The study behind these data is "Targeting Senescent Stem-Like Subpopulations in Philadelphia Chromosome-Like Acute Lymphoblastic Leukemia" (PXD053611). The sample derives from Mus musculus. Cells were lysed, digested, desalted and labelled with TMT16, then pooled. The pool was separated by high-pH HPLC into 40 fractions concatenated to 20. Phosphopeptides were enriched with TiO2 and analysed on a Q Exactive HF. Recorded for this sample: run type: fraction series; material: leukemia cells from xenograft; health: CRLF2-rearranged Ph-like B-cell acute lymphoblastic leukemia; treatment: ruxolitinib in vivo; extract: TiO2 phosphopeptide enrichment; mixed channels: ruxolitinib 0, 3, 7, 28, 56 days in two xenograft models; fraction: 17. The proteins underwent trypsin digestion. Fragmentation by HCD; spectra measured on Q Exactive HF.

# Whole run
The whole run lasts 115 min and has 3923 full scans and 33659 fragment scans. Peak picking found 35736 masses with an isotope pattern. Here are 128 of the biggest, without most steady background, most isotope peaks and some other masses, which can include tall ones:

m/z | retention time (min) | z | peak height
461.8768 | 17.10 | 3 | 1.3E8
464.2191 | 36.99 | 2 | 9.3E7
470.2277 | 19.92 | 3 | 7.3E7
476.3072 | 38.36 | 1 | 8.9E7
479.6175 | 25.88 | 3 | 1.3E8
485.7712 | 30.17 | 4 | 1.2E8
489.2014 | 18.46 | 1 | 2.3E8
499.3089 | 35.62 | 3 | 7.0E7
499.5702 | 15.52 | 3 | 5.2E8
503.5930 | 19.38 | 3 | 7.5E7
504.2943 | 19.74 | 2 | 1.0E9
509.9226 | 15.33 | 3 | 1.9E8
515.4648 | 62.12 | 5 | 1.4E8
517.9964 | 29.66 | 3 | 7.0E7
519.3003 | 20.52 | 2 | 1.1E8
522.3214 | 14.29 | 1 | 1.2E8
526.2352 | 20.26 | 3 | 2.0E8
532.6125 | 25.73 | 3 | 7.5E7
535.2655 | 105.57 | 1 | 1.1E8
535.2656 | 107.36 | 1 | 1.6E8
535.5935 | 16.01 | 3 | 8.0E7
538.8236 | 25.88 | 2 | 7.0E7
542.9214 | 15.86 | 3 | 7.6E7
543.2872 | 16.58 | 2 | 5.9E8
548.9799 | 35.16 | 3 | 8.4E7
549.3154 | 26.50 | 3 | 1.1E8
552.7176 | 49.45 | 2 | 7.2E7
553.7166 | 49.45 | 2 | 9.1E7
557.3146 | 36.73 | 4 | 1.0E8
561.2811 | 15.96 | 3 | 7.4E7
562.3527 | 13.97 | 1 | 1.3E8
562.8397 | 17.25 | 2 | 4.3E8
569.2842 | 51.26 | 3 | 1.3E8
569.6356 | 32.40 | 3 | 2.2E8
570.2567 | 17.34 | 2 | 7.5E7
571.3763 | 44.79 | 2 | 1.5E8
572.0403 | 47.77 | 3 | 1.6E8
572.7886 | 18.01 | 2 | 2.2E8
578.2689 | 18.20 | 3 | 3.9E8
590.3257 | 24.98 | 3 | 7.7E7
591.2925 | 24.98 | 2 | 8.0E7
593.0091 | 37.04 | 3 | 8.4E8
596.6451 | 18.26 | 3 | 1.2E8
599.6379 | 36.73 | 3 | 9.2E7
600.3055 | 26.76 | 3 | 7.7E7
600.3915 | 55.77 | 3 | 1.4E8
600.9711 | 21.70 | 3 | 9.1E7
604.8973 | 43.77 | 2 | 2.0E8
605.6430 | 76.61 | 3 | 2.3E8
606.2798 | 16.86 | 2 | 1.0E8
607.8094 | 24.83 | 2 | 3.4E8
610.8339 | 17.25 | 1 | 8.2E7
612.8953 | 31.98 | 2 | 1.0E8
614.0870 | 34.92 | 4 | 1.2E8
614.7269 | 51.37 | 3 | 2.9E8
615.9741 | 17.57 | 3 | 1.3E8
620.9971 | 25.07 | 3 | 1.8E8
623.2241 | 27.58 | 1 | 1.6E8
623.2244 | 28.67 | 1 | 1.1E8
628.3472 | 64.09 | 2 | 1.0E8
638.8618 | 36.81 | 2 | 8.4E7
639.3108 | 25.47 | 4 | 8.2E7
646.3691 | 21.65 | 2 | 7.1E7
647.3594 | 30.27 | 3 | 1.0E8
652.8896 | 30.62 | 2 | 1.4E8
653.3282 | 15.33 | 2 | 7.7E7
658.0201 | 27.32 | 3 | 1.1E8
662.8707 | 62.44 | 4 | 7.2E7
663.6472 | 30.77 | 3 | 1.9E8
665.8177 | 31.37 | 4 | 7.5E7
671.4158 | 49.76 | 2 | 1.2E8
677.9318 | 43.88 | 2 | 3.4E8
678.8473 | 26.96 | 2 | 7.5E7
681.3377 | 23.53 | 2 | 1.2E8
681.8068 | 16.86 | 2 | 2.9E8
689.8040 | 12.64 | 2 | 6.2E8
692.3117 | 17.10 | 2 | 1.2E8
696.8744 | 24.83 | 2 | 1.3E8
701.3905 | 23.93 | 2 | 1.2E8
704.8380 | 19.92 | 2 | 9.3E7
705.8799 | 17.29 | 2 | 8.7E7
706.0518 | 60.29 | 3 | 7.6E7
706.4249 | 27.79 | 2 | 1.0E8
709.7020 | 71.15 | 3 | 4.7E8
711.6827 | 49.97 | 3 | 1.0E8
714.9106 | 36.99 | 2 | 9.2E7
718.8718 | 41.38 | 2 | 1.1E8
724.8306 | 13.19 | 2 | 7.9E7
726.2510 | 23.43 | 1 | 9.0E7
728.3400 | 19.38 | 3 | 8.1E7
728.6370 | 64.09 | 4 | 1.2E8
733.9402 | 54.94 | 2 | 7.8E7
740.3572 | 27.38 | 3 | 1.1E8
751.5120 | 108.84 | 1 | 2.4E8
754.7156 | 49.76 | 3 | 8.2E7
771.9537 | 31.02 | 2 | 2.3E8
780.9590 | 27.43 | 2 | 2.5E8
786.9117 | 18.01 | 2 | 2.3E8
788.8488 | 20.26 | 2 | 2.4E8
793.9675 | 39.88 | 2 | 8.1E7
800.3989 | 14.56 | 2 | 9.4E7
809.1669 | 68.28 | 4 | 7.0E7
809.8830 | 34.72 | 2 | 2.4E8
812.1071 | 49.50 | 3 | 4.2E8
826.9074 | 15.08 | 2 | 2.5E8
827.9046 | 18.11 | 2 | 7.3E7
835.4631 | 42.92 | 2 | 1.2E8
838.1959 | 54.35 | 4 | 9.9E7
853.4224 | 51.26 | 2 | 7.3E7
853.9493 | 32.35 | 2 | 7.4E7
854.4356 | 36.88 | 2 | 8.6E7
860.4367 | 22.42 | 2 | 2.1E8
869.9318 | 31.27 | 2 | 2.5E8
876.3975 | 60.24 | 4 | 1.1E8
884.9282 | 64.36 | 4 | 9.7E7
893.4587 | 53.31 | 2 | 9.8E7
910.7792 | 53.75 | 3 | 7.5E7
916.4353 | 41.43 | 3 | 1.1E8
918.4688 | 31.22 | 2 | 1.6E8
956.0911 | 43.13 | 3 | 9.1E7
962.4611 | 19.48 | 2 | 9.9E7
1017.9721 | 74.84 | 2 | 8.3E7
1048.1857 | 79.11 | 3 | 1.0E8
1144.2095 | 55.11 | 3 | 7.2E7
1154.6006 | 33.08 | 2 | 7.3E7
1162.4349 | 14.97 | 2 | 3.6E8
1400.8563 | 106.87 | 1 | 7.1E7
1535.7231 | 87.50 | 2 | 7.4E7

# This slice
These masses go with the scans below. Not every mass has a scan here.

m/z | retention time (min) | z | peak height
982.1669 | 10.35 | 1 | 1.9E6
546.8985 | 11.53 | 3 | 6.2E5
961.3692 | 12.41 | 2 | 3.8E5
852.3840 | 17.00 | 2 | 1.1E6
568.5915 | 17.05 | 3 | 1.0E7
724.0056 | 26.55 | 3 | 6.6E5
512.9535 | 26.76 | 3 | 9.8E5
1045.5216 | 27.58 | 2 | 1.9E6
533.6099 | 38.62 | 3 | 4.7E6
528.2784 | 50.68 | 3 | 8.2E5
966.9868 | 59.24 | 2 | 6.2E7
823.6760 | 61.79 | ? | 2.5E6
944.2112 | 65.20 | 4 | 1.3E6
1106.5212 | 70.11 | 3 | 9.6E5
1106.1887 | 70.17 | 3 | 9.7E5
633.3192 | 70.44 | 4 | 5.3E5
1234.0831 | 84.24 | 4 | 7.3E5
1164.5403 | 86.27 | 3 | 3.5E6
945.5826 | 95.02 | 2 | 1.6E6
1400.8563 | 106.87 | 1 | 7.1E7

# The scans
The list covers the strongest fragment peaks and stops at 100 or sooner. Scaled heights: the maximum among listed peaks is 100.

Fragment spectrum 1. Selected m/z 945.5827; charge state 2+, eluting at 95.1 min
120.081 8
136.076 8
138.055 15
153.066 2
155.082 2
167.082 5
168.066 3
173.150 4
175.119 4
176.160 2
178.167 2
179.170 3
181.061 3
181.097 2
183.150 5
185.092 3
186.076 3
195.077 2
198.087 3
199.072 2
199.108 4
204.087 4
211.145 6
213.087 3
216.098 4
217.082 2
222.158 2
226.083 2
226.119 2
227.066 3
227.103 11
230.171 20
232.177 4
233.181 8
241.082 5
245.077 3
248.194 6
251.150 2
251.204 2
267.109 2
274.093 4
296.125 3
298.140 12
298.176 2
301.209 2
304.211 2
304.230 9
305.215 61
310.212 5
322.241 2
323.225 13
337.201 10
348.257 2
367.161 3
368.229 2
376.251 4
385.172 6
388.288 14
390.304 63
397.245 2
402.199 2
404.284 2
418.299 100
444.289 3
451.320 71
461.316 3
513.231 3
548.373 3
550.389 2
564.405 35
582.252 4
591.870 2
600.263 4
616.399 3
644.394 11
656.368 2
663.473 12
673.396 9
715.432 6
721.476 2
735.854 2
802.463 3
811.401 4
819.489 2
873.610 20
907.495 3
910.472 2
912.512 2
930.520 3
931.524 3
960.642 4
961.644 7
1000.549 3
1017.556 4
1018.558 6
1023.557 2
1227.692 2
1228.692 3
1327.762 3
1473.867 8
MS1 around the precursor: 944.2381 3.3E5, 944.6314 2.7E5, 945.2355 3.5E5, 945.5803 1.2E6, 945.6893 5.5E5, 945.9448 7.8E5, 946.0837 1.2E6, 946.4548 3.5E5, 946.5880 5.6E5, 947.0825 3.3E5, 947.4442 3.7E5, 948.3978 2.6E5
Best match: [+304.2071]-LPEASQSPLVLK[+304.2071]
Assignment confidence: 0.99
Ions assigned: internal SP-H2O at 167.082, internal PL-CO at 183.150, internal SP at 185.092, internal SQ-H2O at 198.087, internal PE-CO at 199.108, internal PL at 211.145, internal SQ at 216.098, internal PE at 227.103, internal PEA at 298.140, internal SPL at 298.176, cleaved tag at 305.215, internal PLV at 310.212, internal PEAS at 385.172, a1 at 390.304, internal SPLV at 397.245, b1 at 418.299, y1 at 451.320, internal PEASQ at 513.231, y2 at 564.405, internal PEASQS at 600.263, a3 at 616.399, b3 at 644.394, y3 at 663.473, b4 at 715.432, b5 at 802.463, y5 at 873.610, b6-H2O at 912.512, b6 at 930.520, b6 M+1 at 931.524, y6 at 960.642, b7 at 1017.556, b9 at 1227.692, b9 M+1 at 1228.692

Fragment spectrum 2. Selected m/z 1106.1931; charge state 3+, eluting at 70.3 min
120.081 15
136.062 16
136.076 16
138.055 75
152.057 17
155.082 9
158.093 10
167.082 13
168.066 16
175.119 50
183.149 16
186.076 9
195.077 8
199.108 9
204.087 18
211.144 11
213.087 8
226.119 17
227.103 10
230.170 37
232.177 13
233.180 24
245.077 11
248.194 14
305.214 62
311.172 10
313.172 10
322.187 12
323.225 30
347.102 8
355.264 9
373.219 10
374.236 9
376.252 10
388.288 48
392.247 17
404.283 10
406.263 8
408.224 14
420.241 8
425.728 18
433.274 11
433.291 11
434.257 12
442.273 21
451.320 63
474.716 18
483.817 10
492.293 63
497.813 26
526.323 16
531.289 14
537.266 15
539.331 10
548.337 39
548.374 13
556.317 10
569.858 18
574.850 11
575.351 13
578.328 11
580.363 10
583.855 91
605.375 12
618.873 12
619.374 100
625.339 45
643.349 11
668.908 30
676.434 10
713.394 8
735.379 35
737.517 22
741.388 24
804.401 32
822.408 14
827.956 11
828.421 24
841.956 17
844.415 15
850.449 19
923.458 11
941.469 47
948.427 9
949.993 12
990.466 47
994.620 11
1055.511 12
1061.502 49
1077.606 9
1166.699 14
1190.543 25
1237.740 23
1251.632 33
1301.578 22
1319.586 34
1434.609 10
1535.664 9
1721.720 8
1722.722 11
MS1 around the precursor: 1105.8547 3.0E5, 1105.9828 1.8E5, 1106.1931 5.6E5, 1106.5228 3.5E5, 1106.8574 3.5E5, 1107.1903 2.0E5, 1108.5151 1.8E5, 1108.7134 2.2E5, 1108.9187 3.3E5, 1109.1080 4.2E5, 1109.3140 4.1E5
Best match: [+304.2071]-K[+304.2071]QETAAVC[+57.0215]GETDEEAGES[+79.9663]GGEGIFR selected as M+1
Assignment confidence: 0.90
Ions assigned: immonium F at 120.081, y1-NH3 at 158.093, y1 at 175.119, internal DE at 245.077, cleaved tag at 305.214, y5²⁺ at 311.172, y2 at 322.187, internal C[+57.0215]GE at 347.102, b2²⁺ at 433.291, y4 at 492.293, b3²⁺ at 497.813, b4-H2O²⁺ at 539.331, b4²⁺ at 548.337, b5-H2O²⁺ at 574.850, b5-H2O²⁺ M+1 at 575.351, b5²⁺ at 583.855, b6²⁺ at 619.374, b7²⁺ at 668.908, y7 at 735.379, b1 at 737.517, y8-H3PO4 at 804.401, b10²⁺ at 841.956, b12²⁺ at 949.993, y10-H3PO4 at 990.466, b3 at 994.620, y11-H3PO4 at 1061.502, b5 at 1166.699, y12-H3PO4 at 1190.543, b6 at 1237.740, b19²⁺ at 1319.586, y14-H3PO4 at 1434.609, y15-H3PO4 at 1535.664, y17-H3PO4 at 1721.720, y17-H3PO4 M+1 at 1722.722

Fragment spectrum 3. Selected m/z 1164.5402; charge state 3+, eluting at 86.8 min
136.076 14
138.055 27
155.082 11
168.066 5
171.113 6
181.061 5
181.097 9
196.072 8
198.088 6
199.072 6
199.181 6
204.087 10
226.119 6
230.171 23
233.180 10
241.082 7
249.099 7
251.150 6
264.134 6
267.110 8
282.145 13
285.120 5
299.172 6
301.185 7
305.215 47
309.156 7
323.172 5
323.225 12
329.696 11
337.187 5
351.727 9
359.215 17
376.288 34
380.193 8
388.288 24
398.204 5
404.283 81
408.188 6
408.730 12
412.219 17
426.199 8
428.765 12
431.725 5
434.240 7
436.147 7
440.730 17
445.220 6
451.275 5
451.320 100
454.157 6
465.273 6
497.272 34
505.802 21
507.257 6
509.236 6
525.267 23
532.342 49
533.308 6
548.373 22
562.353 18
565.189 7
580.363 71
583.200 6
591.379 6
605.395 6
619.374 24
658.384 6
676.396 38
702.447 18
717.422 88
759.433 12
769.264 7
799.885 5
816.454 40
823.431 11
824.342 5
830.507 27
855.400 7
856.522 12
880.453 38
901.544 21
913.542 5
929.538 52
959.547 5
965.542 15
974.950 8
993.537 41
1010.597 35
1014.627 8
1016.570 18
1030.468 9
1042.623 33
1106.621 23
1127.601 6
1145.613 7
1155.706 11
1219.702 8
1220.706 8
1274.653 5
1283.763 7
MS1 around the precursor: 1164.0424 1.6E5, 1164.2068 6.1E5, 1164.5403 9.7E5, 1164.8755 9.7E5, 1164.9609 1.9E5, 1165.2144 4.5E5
Best match: [+304.2071]-VQSGM[+15.9949]GLILQGY[+79.9663]ES[+79.9663]GSEEEGEIHEK[+304.2071] selected as M+1
Assignment confidence: 0.40
Other possibilities: [+304.2071]-VQSGM[+15.9949]GLILQGYES[+79.9663]GS[+79.9663]EEEGEIHEK[+304.2071] selected as M+1 [0.30]; [+304.2071]-VQSGM[+15.9949]GLILQGY[+79.9663]ESGS[+79.9663]EEEGEIHEK[+304.2071] selected as M+1 [0.25]
The doubt is over which residue is modified.
Ions assigned, taking the likeliest candidate: immonium Y at 136.076, internal GL at 171.113, internal HE-H2O at 249.099, internal IH at 251.150, internal HE at 267.110, internal LQG at 299.172, cleaved tag at 305.215, y3²⁺ at 359.215, a1 at 376.288, internal EIH at 380.193, b1 at 404.283, y1 at 451.320, internal EIHE at 509.236, b2 at 532.342, y2-H2O at 562.353, y2 at 580.363, a3 at 591.379, b3 at 619.374, b4-H2O at 658.384, b4 at 676.396, y3 at 717.422, b5-CH4SO at 759.433, b6-CH4SO at 816.454, b5 at 823.431, y4 at 830.507, b6 at 880.453, b7-CH4SO at 929.538, y5 at 959.547, a7 at 965.542, b7 at 993.537, y6 at 1016.570, b8-CH4SO at 1042.623, b8 at 1106.621, y7-H2O at 1127.601, y7 at 1145.613, b9-CH4SO at 1155.706, b9 at 1219.702, b9 M+1 at 1220.706, y8 at 1274.653, b10-CH4SO at 1283.763

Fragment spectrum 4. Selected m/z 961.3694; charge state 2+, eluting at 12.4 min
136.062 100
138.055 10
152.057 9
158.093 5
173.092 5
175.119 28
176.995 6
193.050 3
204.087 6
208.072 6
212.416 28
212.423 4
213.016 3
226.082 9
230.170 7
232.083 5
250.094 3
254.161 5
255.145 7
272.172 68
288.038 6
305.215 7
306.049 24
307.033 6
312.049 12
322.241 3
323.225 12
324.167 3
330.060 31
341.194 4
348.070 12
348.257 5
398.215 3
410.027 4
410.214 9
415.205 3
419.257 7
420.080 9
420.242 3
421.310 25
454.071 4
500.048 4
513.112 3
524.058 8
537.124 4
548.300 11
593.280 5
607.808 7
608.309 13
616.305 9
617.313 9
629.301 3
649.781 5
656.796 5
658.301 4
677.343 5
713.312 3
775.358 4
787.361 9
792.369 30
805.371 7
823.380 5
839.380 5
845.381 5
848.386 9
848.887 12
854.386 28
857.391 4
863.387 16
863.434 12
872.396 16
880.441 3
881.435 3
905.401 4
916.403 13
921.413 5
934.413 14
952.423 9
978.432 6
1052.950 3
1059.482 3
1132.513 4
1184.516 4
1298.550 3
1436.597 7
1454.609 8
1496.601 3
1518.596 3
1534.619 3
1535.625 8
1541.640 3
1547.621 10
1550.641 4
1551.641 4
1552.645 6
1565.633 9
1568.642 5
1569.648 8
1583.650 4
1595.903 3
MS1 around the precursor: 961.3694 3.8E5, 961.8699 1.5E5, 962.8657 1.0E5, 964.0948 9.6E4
Best match: [+304.2071]-NEEDEGHS[+79.9663]NSS[+79.9663]PR
Assignment confidence: 0.90
Other possibilities: [+304.2071]-NEEDEGHSNS[+79.9663]S[+79.9663]PR [0.05]
The doubt is over which residue is modified.
Ions assigned, taking the likeliest candidate: y1-NH3 at 158.093, y1 at 175.119, y2-H2O at 254.161, y2-NH3 at 255.145, y2 at 272.172, cleaved tag at 305.215, y3-H3PO4 at 341.194, b1 at 419.257, b2 at 548.300, b9-H3PO4²⁺ at 649.781, b3 at 677.343, b4 at 792.369, b5 at 921.413, b6 at 978.432, b8-H3PO4 at 1184.516, b9-H3PO4 at 1298.550

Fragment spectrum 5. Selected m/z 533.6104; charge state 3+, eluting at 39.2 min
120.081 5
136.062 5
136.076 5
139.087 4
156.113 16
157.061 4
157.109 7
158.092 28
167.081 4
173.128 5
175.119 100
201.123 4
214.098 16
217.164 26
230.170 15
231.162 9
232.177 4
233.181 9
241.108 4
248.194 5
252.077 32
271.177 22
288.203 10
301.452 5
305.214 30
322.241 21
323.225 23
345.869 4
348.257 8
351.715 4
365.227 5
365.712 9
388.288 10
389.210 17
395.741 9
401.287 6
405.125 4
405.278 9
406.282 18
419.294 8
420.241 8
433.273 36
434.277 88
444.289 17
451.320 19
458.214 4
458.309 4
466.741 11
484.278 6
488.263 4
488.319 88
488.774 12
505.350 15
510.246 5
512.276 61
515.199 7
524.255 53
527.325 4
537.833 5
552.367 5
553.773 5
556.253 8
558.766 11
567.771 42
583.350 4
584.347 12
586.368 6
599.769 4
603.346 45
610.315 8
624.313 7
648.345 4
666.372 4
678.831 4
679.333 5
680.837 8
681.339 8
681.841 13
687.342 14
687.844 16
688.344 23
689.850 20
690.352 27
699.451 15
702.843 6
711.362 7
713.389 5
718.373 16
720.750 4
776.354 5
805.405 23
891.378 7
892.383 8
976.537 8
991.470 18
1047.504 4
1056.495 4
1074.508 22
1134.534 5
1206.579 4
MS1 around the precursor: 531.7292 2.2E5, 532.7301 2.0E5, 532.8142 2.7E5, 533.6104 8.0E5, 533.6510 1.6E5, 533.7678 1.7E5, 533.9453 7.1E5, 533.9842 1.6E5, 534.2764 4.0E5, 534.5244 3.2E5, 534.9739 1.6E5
Best match: [+304.2071]-RM[+15.9949]GESDDSILR
Assignment confidence: 0.99
Ions assigned: y1-H2O at 157.109, y1-NH3 at 158.092, y1 at 175.119, b1²⁺ at 231.162, y2-NH3 at 271.177, y2 at 288.203, cleaved tag at 305.214, y3 at 401.287, internal SDDS at 405.125, y4 at 488.319, precursor-CH4SO³⁺ at 512.276, b7²⁺ at 556.253, b8²⁺ at 599.769, y5 at 603.346, b3-NH3 at 648.345, y6 at 718.373, y7 at 805.405, y9 at 991.470, b7-CH4SO at 1047.504, y10-CH4SO at 1074.508, b8-CH4SO at 1134.534

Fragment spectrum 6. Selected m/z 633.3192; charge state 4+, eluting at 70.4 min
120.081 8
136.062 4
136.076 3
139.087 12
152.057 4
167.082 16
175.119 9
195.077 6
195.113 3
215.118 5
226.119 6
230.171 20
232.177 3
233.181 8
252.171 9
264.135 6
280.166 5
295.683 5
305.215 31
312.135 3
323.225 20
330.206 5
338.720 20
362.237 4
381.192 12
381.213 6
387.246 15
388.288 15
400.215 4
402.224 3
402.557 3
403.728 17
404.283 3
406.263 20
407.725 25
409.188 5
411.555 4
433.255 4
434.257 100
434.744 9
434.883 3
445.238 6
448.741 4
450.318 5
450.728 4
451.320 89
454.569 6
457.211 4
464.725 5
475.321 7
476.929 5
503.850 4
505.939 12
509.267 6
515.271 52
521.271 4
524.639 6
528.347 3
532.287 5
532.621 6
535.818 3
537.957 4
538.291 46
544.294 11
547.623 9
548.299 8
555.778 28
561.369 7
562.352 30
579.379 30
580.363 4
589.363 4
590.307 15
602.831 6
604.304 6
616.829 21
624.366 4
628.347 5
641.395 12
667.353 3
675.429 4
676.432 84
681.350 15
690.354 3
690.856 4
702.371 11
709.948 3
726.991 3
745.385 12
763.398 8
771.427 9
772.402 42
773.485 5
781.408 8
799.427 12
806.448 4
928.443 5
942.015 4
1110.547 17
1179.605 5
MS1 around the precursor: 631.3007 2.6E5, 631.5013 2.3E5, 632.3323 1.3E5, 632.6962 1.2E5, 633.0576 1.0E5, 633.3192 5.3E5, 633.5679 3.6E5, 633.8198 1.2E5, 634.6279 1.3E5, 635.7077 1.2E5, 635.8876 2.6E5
Best match: none found

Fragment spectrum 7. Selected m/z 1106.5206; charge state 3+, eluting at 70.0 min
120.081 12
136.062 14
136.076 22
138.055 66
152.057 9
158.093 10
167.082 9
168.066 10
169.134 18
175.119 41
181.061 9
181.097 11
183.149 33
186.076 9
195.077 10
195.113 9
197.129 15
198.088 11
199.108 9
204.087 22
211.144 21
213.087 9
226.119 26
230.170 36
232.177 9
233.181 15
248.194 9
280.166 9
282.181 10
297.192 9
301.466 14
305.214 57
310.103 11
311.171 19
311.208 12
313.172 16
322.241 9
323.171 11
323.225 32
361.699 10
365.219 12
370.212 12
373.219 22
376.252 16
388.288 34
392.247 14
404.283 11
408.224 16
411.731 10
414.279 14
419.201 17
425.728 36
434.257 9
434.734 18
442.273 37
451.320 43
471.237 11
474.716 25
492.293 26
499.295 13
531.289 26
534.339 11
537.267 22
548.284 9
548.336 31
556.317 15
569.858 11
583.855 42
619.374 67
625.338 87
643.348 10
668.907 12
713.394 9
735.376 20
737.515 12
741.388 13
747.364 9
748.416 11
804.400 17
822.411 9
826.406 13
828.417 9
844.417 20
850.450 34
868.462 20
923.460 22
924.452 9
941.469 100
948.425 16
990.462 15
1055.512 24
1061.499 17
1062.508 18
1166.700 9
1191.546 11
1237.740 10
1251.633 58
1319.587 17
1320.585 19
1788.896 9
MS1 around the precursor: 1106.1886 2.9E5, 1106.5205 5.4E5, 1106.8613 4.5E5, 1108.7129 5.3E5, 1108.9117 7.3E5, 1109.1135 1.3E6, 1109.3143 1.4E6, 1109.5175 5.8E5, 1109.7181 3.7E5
Best match: [+304.2071]-K[+304.2071]QETAAVC[+57.0215]GETDEEAGES[+79.9663]GGEGIFR selected as M+2
Assignment confidence: 0.95
Ions assigned: immonium F at 120.081, y1-NH3 at 158.093, y1 at 175.119, cleaved tag at 305.214, y5²⁺ at 311.171, y4 at 492.293, b4²⁺ at 548.336, b5²⁺ at 583.855, b6²⁺ at 619.374, b7²⁺ at 668.907, y7 at 735.376, b1 at 737.515, y8-H3PO4 at 804.400, y10-H3PO4 at 990.462, y11-H3PO4 at 1061.499, y11-H3PO4 M+1 at 1062.508, b5 at 1166.700, b6 at 1237.740, b19²⁺ at 1319.587

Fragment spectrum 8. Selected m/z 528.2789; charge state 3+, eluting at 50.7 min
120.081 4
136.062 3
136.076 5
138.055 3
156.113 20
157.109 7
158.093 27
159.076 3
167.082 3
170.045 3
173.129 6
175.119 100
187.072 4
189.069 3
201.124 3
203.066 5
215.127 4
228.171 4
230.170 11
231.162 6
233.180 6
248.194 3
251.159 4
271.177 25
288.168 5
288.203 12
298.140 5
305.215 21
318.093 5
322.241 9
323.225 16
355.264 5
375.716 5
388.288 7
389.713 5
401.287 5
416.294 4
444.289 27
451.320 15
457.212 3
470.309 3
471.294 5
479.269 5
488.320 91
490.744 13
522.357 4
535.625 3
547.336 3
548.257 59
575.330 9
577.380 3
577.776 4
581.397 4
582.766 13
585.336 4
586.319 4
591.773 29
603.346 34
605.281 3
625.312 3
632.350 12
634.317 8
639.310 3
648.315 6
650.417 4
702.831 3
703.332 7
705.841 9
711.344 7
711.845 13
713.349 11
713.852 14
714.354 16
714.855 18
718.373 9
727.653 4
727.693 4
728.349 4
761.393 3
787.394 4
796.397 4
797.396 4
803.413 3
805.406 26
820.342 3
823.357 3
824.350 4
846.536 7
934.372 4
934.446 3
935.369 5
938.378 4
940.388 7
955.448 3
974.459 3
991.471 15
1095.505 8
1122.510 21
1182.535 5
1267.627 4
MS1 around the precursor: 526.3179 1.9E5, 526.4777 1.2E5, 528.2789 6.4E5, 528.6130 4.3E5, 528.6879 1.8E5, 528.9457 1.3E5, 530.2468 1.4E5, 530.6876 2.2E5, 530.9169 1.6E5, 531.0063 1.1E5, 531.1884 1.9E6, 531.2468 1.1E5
Against scan 5, the neutral mass is about 15.99 Da lighter. Recurring here: scan 5's y1, y2, y3, y4, y5, y6, y7 and y9. Moved by the same mass, divided by the ion's charge: that scan's b7²⁺ to 548.257, b8²⁺ to 591.773.
Best match: [+304.2071]-RMGESDDSILR
Assignment confidence: 0.99
Ions assigned: y1-H2O at 157.109, y1-NH3 at 158.093, internal GE-CO at 159.076, internal SI-CO at 173.129, y1 at 175.119, internal GE at 187.072, internal MG at 189.069, internal SI at 201.124, internal SD at 203.066, b1²⁺ at 231.162, y2-NH3 at 271.177, b2-NH3²⁺ at 288.168, y2 at 288.203, cleaved tag at 305.215, internal SDD at 318.093, b4²⁺ at 389.713, y3 at 401.287, y4-H2O at 470.309, y4-NH3 at 471.294, y4 at 488.320, b6²⁺ at 490.744, b7²⁺ at 548.257, b2-NH3 at 575.330, b8-H2O²⁺ at 582.766, y5-H2O at 585.336, y5-NH3 at 586.319, b8²⁺ at 591.773, y5 at 603.346, b3-NH3 at 632.350, b9-H2O²⁺ at 639.310, b9²⁺ at 648.315, y6 at 718.373, b4-NH3 at 761.393, y7-H2O at 787.394, y7 at 805.406, y8 at 934.446, y9 at 991.471, b7 at 1095.505, y10 at 1122.510, b8 at 1182.535

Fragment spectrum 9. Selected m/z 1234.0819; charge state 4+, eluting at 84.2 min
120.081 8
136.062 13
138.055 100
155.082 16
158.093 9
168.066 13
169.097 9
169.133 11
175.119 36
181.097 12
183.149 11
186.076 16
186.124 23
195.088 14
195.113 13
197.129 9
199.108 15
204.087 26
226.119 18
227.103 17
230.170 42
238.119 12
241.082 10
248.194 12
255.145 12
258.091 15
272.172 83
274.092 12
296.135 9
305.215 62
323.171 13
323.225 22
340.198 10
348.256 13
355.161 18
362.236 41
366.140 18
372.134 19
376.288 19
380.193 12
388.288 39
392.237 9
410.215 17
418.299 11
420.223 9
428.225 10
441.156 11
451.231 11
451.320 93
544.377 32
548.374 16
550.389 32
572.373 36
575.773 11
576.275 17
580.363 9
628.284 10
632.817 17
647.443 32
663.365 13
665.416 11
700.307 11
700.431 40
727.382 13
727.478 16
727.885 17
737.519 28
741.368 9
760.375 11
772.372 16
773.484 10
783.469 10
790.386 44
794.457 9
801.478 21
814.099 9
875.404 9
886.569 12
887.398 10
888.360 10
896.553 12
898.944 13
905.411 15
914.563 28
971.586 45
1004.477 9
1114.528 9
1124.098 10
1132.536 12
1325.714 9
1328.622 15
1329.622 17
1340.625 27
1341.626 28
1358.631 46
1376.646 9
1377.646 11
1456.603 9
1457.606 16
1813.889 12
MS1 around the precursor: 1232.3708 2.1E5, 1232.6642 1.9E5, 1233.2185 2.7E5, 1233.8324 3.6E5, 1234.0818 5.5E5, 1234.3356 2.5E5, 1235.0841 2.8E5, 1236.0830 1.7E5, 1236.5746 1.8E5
Best match: [+304.2071]-GPIQTLGHTDESASDK[+304.2071]GPTQM[+15.9949]PC[+57.0215]NSLQPEQVDSFQSS[+79.9663]PR selected as M+2
Assignment confidence: 0.75
Other possibilities: [+304.2071]-GPIQTLGHTDESASDK[+304.2071]GPTQM[+15.9949]PC[+57.0215]NSLQPEQVDSFQS[+79.9663]SPR selected as M+2 [0.10]
The doubt is over which residue is modified.
Ions assigned, taking the likeliest candidate: immonium F at 120.081, y1-NH3 at 158.093, y1 at 175.119, y2-NH3 at 255.145, y2 at 272.172, internal GHT at 296.135, cleaved tag at 305.215, internal QPE at 355.161, b1 at 362.236, internal PC[+57.0215]N at 372.134, y4-H3PO4 at 428.225, a3 at 544.377, b3 at 572.373, internal PC[+57.0215]NSLQ at 700.307, b4 at 700.431, b11²⁺ at 727.382, b11²⁺ M+1 at 727.885, a5 at 773.484, b5-H2O at 783.469, y7-H3PO4 at 790.386, b5 at 801.478, a6 at 886.569, y7 at 888.360, b6-H2O at 896.553, y8-H3PO4 at 905.411, b6 at 914.563, b7 at 971.586, y9-H3PO4 at 1004.477, y10-H3PO4 at 1132.536, y12-H3PO4 at 1358.631, y12 at 1456.603, y12 M+1 at 1457.606, b15 at 1813.889

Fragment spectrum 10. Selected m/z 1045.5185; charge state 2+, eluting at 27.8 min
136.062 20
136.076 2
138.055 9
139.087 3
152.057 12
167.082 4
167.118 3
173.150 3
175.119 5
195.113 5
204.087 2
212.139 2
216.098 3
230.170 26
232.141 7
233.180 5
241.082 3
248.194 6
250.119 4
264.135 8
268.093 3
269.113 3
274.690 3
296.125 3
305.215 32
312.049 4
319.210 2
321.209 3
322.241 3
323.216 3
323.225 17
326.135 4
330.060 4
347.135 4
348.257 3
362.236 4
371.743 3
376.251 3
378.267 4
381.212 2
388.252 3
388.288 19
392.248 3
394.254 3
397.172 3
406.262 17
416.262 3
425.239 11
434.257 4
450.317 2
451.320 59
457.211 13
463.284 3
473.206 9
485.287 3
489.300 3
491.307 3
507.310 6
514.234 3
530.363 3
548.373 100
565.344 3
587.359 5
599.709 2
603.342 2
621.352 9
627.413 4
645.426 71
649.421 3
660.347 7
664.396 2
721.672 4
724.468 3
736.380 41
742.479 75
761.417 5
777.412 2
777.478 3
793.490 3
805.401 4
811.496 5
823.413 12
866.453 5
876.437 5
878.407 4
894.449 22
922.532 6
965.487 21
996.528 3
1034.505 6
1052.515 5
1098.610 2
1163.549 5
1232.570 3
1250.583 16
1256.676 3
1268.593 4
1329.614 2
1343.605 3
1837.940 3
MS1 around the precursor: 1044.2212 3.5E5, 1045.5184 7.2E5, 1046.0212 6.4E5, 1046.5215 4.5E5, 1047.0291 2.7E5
Best match: [+304.2071]-TTNDSAASES[+79.9663]PPPK[+304.2071]
Assignment confidence: 0.98
Ions assigned: internal PP-CO at 167.118, internal PP at 195.113, internal TN at 216.098, cleaved tag at 305.215, a1 at 378.267, b1 at 406.262, y1 at 451.320, b2-H2O at 489.300, b2 at 507.310, y2-H2O at 530.363, y2 at 548.373, b3-H2O at 603.342, b3 at 621.352, y3-H2O at 627.413, y3 at 645.426, y4-H2O at 724.468, b4 at 736.380, y4 at 742.479, b5-H2O at 805.401, y5-H3PO4 at 811.496, b5 at 823.413, a6 at 866.453, b6-H2O at 876.437, b6 at 894.449, b7 at 965.487, precursor-H3PO4²⁺ at 996.528, b8-H2O at 1034.505, b8 at 1052.515, y8-H3PO4 at 1098.610, b9-H2O at 1163.549, b10-H3PO4 at 1250.583, y10-H3PO4 at 1256.676

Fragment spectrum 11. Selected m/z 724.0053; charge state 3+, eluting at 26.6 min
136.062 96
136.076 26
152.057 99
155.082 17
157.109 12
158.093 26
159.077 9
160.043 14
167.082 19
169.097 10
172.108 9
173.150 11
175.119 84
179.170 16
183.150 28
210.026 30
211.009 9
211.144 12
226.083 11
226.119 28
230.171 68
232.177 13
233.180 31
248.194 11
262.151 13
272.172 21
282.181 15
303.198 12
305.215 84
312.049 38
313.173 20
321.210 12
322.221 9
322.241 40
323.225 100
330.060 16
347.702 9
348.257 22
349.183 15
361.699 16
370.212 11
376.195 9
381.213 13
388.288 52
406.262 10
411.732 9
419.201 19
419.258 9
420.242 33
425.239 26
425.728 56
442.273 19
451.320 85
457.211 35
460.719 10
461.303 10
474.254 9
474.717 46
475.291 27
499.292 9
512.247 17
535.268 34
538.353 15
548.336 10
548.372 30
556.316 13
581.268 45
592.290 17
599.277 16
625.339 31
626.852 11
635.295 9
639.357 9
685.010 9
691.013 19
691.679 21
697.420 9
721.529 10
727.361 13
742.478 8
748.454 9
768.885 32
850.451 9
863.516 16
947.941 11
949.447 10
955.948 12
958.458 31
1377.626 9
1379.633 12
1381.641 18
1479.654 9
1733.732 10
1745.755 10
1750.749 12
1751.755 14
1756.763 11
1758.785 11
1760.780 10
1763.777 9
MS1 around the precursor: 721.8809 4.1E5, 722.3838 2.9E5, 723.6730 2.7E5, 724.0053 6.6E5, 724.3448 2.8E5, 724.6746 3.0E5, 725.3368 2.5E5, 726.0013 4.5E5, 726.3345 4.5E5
Best match: [+304.2071]-DDGYS[+79.9663]TK[+304.2071]DSYSSR selected as M+1
Assignment confidence: 0.65
Other possibilities: [+304.2071]-DDGYSTK[+304.2071]DS[+79.9663]YSSR selected as M+1 [0.10]; [+304.2071]-DDGYST[+79.9663]K[+304.2071]DSYSSR selected as M+1 [0.10]; [+304.2071]-DDGY[+79.9663]STK[+304.2071]DSYSSR selected as M+1 [0.05]
The doubt is over which residue is modified.
Ions assigned, taking the likeliest candidate: immonium Y at 136.076, y1-H2O at 157.109, y1-NH3 at 158.093, y1 at 175.119, y2 at 262.151, cleaved tag at 305.215, y3 at 349.183, b1 at 420.242, y4 at 512.247, b2 at 535.268, y5-H2O at 581.268, b3 at 592.290, y5 at 599.277, precursor-H3PO4³⁺ at 691.013, y11-H3PO4²⁺ at 768.885

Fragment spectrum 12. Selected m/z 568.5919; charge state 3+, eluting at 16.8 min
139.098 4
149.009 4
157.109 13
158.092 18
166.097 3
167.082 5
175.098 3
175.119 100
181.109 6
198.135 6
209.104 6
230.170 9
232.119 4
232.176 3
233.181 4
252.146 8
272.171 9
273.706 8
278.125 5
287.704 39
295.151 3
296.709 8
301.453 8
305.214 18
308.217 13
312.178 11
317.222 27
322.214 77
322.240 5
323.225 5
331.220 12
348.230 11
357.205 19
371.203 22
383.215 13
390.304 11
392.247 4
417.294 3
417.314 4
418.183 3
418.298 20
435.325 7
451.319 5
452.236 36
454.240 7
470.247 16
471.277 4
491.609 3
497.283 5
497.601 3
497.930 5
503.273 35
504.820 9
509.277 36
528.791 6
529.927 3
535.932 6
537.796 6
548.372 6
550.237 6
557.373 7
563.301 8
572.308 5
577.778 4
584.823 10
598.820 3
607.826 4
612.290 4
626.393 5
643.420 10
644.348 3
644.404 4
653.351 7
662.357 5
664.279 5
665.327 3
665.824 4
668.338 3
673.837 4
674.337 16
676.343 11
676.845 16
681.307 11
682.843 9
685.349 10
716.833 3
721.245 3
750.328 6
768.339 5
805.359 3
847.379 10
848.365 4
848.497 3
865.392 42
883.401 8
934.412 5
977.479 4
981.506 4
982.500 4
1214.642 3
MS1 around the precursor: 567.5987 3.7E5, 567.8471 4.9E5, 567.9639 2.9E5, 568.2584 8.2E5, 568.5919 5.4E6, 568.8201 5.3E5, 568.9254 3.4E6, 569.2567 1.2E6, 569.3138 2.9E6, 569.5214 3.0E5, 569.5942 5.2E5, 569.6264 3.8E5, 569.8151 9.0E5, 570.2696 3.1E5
Best match: [+304.2071]-LRS[+79.9663]PSNDS[+79.9663]AHR
Assignment confidence: 0.98
Ions assigned: y1-H2O at 157.109, y1-NH3 at 158.092, y1 at 175.119, internal AH-CO at 181.109, internal AH at 209.104, b2²⁺ at 287.704, y2-NH3 at 295.151, cleaved tag at 305.214, y2 at 312.178, b3-H3PO4²⁺ at 322.214, b3²⁺ at 371.203, y3 at 383.215, a1 at 390.304, b1 at 418.298, y4-H3PO4 at 452.236, b5-H2O²⁺ at 454.240, b6-H3PO4²⁺ at 471.277, b7-H3PO4²⁺ at 528.791, precursor-H3PO4³⁺ at 535.932, b2-NH3 at 557.373, b7²⁺ at 577.778, b8-H3PO4²⁺ at 612.290, b3-H3PO4 at 643.420, y6-H3PO4 at 681.307, y7-H3PO4 at 768.339, y8-H3PO4 at 865.392

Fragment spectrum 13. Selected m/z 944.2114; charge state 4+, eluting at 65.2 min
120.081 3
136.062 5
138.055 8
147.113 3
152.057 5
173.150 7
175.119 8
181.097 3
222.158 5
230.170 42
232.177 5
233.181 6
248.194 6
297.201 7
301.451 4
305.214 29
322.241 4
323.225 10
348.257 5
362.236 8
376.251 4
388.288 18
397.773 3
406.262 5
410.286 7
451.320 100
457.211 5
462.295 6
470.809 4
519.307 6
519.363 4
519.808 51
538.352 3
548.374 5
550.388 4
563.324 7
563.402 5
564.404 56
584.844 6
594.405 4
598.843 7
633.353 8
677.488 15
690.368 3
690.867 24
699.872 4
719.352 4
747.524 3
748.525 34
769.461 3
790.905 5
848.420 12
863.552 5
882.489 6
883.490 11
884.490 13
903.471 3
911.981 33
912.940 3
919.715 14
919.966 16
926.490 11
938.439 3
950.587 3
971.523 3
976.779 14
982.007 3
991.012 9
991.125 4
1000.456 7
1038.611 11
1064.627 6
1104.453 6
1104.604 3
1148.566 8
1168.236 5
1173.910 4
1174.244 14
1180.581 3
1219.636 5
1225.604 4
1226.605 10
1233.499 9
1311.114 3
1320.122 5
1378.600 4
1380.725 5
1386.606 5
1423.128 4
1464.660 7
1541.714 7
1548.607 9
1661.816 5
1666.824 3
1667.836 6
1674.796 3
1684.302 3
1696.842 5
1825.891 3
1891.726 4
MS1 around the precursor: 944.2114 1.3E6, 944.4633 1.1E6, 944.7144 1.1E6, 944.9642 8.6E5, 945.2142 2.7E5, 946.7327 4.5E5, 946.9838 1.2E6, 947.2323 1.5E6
Best match: [+304.2071]-GK[+304.2071]EDSAS[+79.9663]DAEDESRAESQENSDALLK[+304.2071]
Assignment confidence: 0.98
Ions assigned: cleaved tag at 305.214, b1 at 362.236, b2²⁺ at 397.773, y1 at 451.320, b3²⁺ at 462.295, b4²⁺ at 519.808, b5²⁺ at 563.324, y2 at 564.404, b6²⁺ at 598.843, b7-H3PO4²⁺ at 633.353, y3 at 677.488, b8-H3PO4²⁺ at 690.867, y4 at 748.525, b10-H3PO4²⁺ at 790.905, b11-H3PO4²⁺ at 848.420, y5 at 863.552, b12-H3PO4²⁺ at 912.940, precursor-H3PO4⁴⁺ at 919.715, precursor-H3PO4⁴⁺ M+1 at 919.966, y14²⁺ at 926.490, y6 at 950.587, y15-H2O²⁺ at 982.007, y15²⁺ at 991.012, b4 at 1038.611, y7 at 1064.627, y18²⁺ at 1148.566, b8-H3PO4 at 1380.725, b22-H3PO4²⁺ at 1464.660

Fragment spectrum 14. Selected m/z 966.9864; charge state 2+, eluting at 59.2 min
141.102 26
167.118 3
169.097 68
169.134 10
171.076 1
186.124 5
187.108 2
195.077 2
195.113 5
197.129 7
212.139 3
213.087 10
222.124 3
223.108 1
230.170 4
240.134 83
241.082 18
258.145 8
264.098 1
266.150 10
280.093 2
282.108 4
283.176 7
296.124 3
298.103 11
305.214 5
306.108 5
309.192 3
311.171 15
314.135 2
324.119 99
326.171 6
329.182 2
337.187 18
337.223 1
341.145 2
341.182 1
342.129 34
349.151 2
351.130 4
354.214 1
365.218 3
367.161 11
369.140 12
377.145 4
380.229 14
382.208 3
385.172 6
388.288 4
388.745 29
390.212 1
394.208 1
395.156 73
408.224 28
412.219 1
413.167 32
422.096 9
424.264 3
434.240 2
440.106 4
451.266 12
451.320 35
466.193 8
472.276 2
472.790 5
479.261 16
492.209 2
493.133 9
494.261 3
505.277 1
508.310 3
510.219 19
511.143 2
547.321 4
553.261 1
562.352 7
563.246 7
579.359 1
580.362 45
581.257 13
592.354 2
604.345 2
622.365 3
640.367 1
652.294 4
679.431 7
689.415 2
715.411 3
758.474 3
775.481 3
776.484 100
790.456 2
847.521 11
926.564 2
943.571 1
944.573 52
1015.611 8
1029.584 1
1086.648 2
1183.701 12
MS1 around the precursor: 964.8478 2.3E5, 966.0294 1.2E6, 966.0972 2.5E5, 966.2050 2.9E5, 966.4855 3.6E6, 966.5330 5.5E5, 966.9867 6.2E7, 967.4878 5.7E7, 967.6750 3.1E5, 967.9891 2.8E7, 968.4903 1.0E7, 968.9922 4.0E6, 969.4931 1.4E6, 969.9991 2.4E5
Best match: [+42.0106]-S[+79.9663]ETAPAAPAAPAPVEK[+304.2071]
Assignment confidence: 0.90
Other possibilities: [+42.0106]-SET[+79.9663]APAAPAAPAPVEK[+304.2071] [0.10]
The doubt is over which residue is modified.
Ions assigned, taking the likeliest candidate: internal APA at 240.134, b2-H3PO4 at 241.082, internal PAP at 266.150, cleaved tag at 305.214, internal APAA at 311.171, internal PVE at 326.171, internal PAAP at 337.187, internal TAPA at 341.182, b3-H3PO4 at 342.129, internal PAPV at 365.218, internal PAAPA at 408.224, b4-H3PO4 at 413.167, b3-H2O at 422.096, b3 at 440.106, y1 at 451.320, internal PAAPAA at 479.261, b4-H2O at 493.133, internal PAPVE at 494.261, internal PAAPAP at 505.277, b5-H3PO4 at 510.219, b4 at 511.143, y2-H2O at 562.352, y2 at 580.362, b6-H3PO4 at 581.257, y9²⁺ at 592.354, b7-H3PO4 at 652.294, y3 at 679.431, y4-H2O at 758.474, y4 at 776.484, y5 at 847.521, y6-H2O at 926.564, y6 at 944.573, y7 at 1015.611, y8 at 1086.648, y9 at 1183.701

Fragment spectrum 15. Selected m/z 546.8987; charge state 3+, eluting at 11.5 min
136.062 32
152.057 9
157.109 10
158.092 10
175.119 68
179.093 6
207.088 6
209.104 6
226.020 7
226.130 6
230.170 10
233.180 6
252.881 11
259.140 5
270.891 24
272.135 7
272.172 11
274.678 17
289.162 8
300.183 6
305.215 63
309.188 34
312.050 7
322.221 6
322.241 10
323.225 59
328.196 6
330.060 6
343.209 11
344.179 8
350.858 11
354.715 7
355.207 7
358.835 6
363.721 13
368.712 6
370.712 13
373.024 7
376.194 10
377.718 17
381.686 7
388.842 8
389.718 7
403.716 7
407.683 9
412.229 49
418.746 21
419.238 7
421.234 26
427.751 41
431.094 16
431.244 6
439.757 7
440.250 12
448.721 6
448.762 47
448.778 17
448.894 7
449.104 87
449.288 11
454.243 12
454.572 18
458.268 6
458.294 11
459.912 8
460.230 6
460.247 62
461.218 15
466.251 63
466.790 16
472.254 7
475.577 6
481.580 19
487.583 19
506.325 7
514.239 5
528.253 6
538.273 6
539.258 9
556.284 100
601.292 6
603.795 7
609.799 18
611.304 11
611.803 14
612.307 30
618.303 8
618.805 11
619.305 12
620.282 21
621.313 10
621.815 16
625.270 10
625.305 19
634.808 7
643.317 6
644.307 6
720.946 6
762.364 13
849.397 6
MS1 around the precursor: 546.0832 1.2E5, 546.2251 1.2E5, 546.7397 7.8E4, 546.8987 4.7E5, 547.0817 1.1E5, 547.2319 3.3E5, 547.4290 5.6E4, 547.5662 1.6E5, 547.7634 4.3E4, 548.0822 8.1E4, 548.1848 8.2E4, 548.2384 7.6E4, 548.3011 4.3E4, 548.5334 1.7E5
Best match: [+304.2071]-SRS[+79.9663]HS[+79.9663]PM[+15.9949]SNR
Assignment confidence: 0.70
Other possibilities: [+304.2071]-S[+79.9663]RSHS[+79.9663]PM[+15.9949]SNR [0.20]
The doubt is over which residue is modified.
Ions assigned, taking the likeliest candidate: y1-H2O at 157.109, y1-NH3 at 158.092, y1 at 175.119, y2-NH3 at 272.135, b2²⁺ at 274.678, y2 at 289.162, cleaved tag at 305.215, b3-H3PO4²⁺ at 309.188, y3 at 376.194, b4-H3PO4²⁺ at 377.718, b5-H3PO4²⁺ at 461.218, precursor-H3PO4³⁺ at 514.239, y5-CH4SO at 556.284, y5 at 620.282

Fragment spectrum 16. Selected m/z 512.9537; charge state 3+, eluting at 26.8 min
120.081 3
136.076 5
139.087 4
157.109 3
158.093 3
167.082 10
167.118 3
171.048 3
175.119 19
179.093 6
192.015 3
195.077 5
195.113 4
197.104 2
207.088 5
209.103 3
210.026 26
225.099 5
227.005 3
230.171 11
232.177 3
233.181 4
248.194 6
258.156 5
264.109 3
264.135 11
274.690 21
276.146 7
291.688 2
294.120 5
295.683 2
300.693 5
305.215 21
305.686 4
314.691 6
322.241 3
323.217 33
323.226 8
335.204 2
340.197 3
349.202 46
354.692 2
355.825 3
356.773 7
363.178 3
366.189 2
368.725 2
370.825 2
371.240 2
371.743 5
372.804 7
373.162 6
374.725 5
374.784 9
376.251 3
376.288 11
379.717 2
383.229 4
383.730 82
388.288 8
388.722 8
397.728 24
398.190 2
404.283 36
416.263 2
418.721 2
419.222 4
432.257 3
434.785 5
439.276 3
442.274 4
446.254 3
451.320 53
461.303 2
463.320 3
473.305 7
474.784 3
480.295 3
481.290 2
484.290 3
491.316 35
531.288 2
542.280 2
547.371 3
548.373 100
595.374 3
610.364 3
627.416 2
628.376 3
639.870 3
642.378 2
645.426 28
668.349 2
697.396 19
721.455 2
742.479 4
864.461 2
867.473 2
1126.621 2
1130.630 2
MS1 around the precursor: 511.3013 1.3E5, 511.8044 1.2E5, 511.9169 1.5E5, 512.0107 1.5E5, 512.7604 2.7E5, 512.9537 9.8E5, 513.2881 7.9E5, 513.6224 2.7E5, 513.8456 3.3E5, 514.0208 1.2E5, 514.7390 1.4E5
Best match: [+304.2071]-VSHS[+79.9663]PPPK[+304.2071]
Assignment confidence: 0.99
Ions assigned: internal PP-CO at 167.118, internal PP at 195.113, internal SH-CO at 197.104, internal SH-H2O at 207.088, internal SH at 225.099, y2²⁺ at 274.690, cleaved tag at 305.215, b3-H2O²⁺ at 305.686, b3²⁺ at 314.691, y3²⁺ at 323.217, b4-H3PO4²⁺ at 349.202, y4²⁺ at 371.743, a1 at 376.288, b5-H3PO4²⁺ at 397.728, b4²⁺ at 398.190, b1 at 404.283, b6-H3PO4²⁺ at 446.254, y1 at 451.320, a2 at 463.320, b2-H2O at 473.305, y6-H3PO4²⁺ at 474.784, precursor-H3PO4³⁺ at 480.295, b2 at 491.316, y2 at 548.373, b3-H2O at 610.364, y3-H2O at 627.416, b3 at 628.376, y3 at 645.426, b4-H3PO4 at 697.396, y4 at 742.479

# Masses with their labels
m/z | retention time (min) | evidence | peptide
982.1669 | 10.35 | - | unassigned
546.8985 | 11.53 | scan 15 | [+304.2071]-SRS[+79.9663]HS[+79.9663]PM[+15.9949]SNR (site uncertain)
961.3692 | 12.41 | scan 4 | [+304.2071]-NEEDEGHS[+79.9663]NSS[+79.9663]PR (site uncertain)
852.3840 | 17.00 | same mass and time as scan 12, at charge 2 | [+304.2071]-LRS[+79.9663]PSNDS[+79.9663]AHR
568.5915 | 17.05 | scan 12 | [+304.2071]-LRS[+79.9663]PSNDS[+79.9663]AHR
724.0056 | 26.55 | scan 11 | [+304.2071]-DDGYS[+79.9663]TK[+304.2071]DSYSSR selected as M+1 (site uncertain)
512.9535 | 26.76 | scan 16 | [+304.2071]-VSHS[+79.9663]PPPK[+304.2071]
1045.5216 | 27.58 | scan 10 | [+304.2071]-TTNDSAASES[+79.9663]PPPK[+304.2071]
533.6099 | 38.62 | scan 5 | [+304.2071]-RM[+15.9949]GESDDSILR
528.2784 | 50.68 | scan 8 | [+304.2071]-RMGESDDSILR
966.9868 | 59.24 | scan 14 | [+42.0106]-S[+79.9663]ETAPAAPAAPAPVEK[+304.2071] (site uncertain)
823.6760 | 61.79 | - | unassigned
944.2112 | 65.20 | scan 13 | [+304.2071]-GK[+304.2071]EDSAS[+79.9663]DAEDESRAESQENSDALLK[+304.2071]
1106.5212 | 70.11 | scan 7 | [+304.2071]-K[+304.2071]QETAAVC[+57.0215]GETDEEAGES[+79.9663]GGEGIFR selected as M+2
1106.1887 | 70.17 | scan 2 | [+304.2071]-K[+304.2071]QETAAVC[+57.0215]GETDEEAGES[+79.9663]GGEGIFR selected as M+1
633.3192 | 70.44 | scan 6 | unassigned
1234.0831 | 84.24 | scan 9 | [+304.2071]-GPIQTLGHTDESASDK[+304.2071]GPTQM[+15.9949]PC[+57.0215]NSLQPEQVDSFQSS[+79.9663]PR selected as M+2 (site uncertain)
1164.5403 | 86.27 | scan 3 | [+304.2071]-VQSGM[+15.9949]GLILQGY[+79.9663]ES[+79.9663]GSEEEGEIHEK[+304.2071] selected as M+1 (site uncertain)
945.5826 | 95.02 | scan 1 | [+304.2071]-LPEASQSPLVLK[+304.2071]
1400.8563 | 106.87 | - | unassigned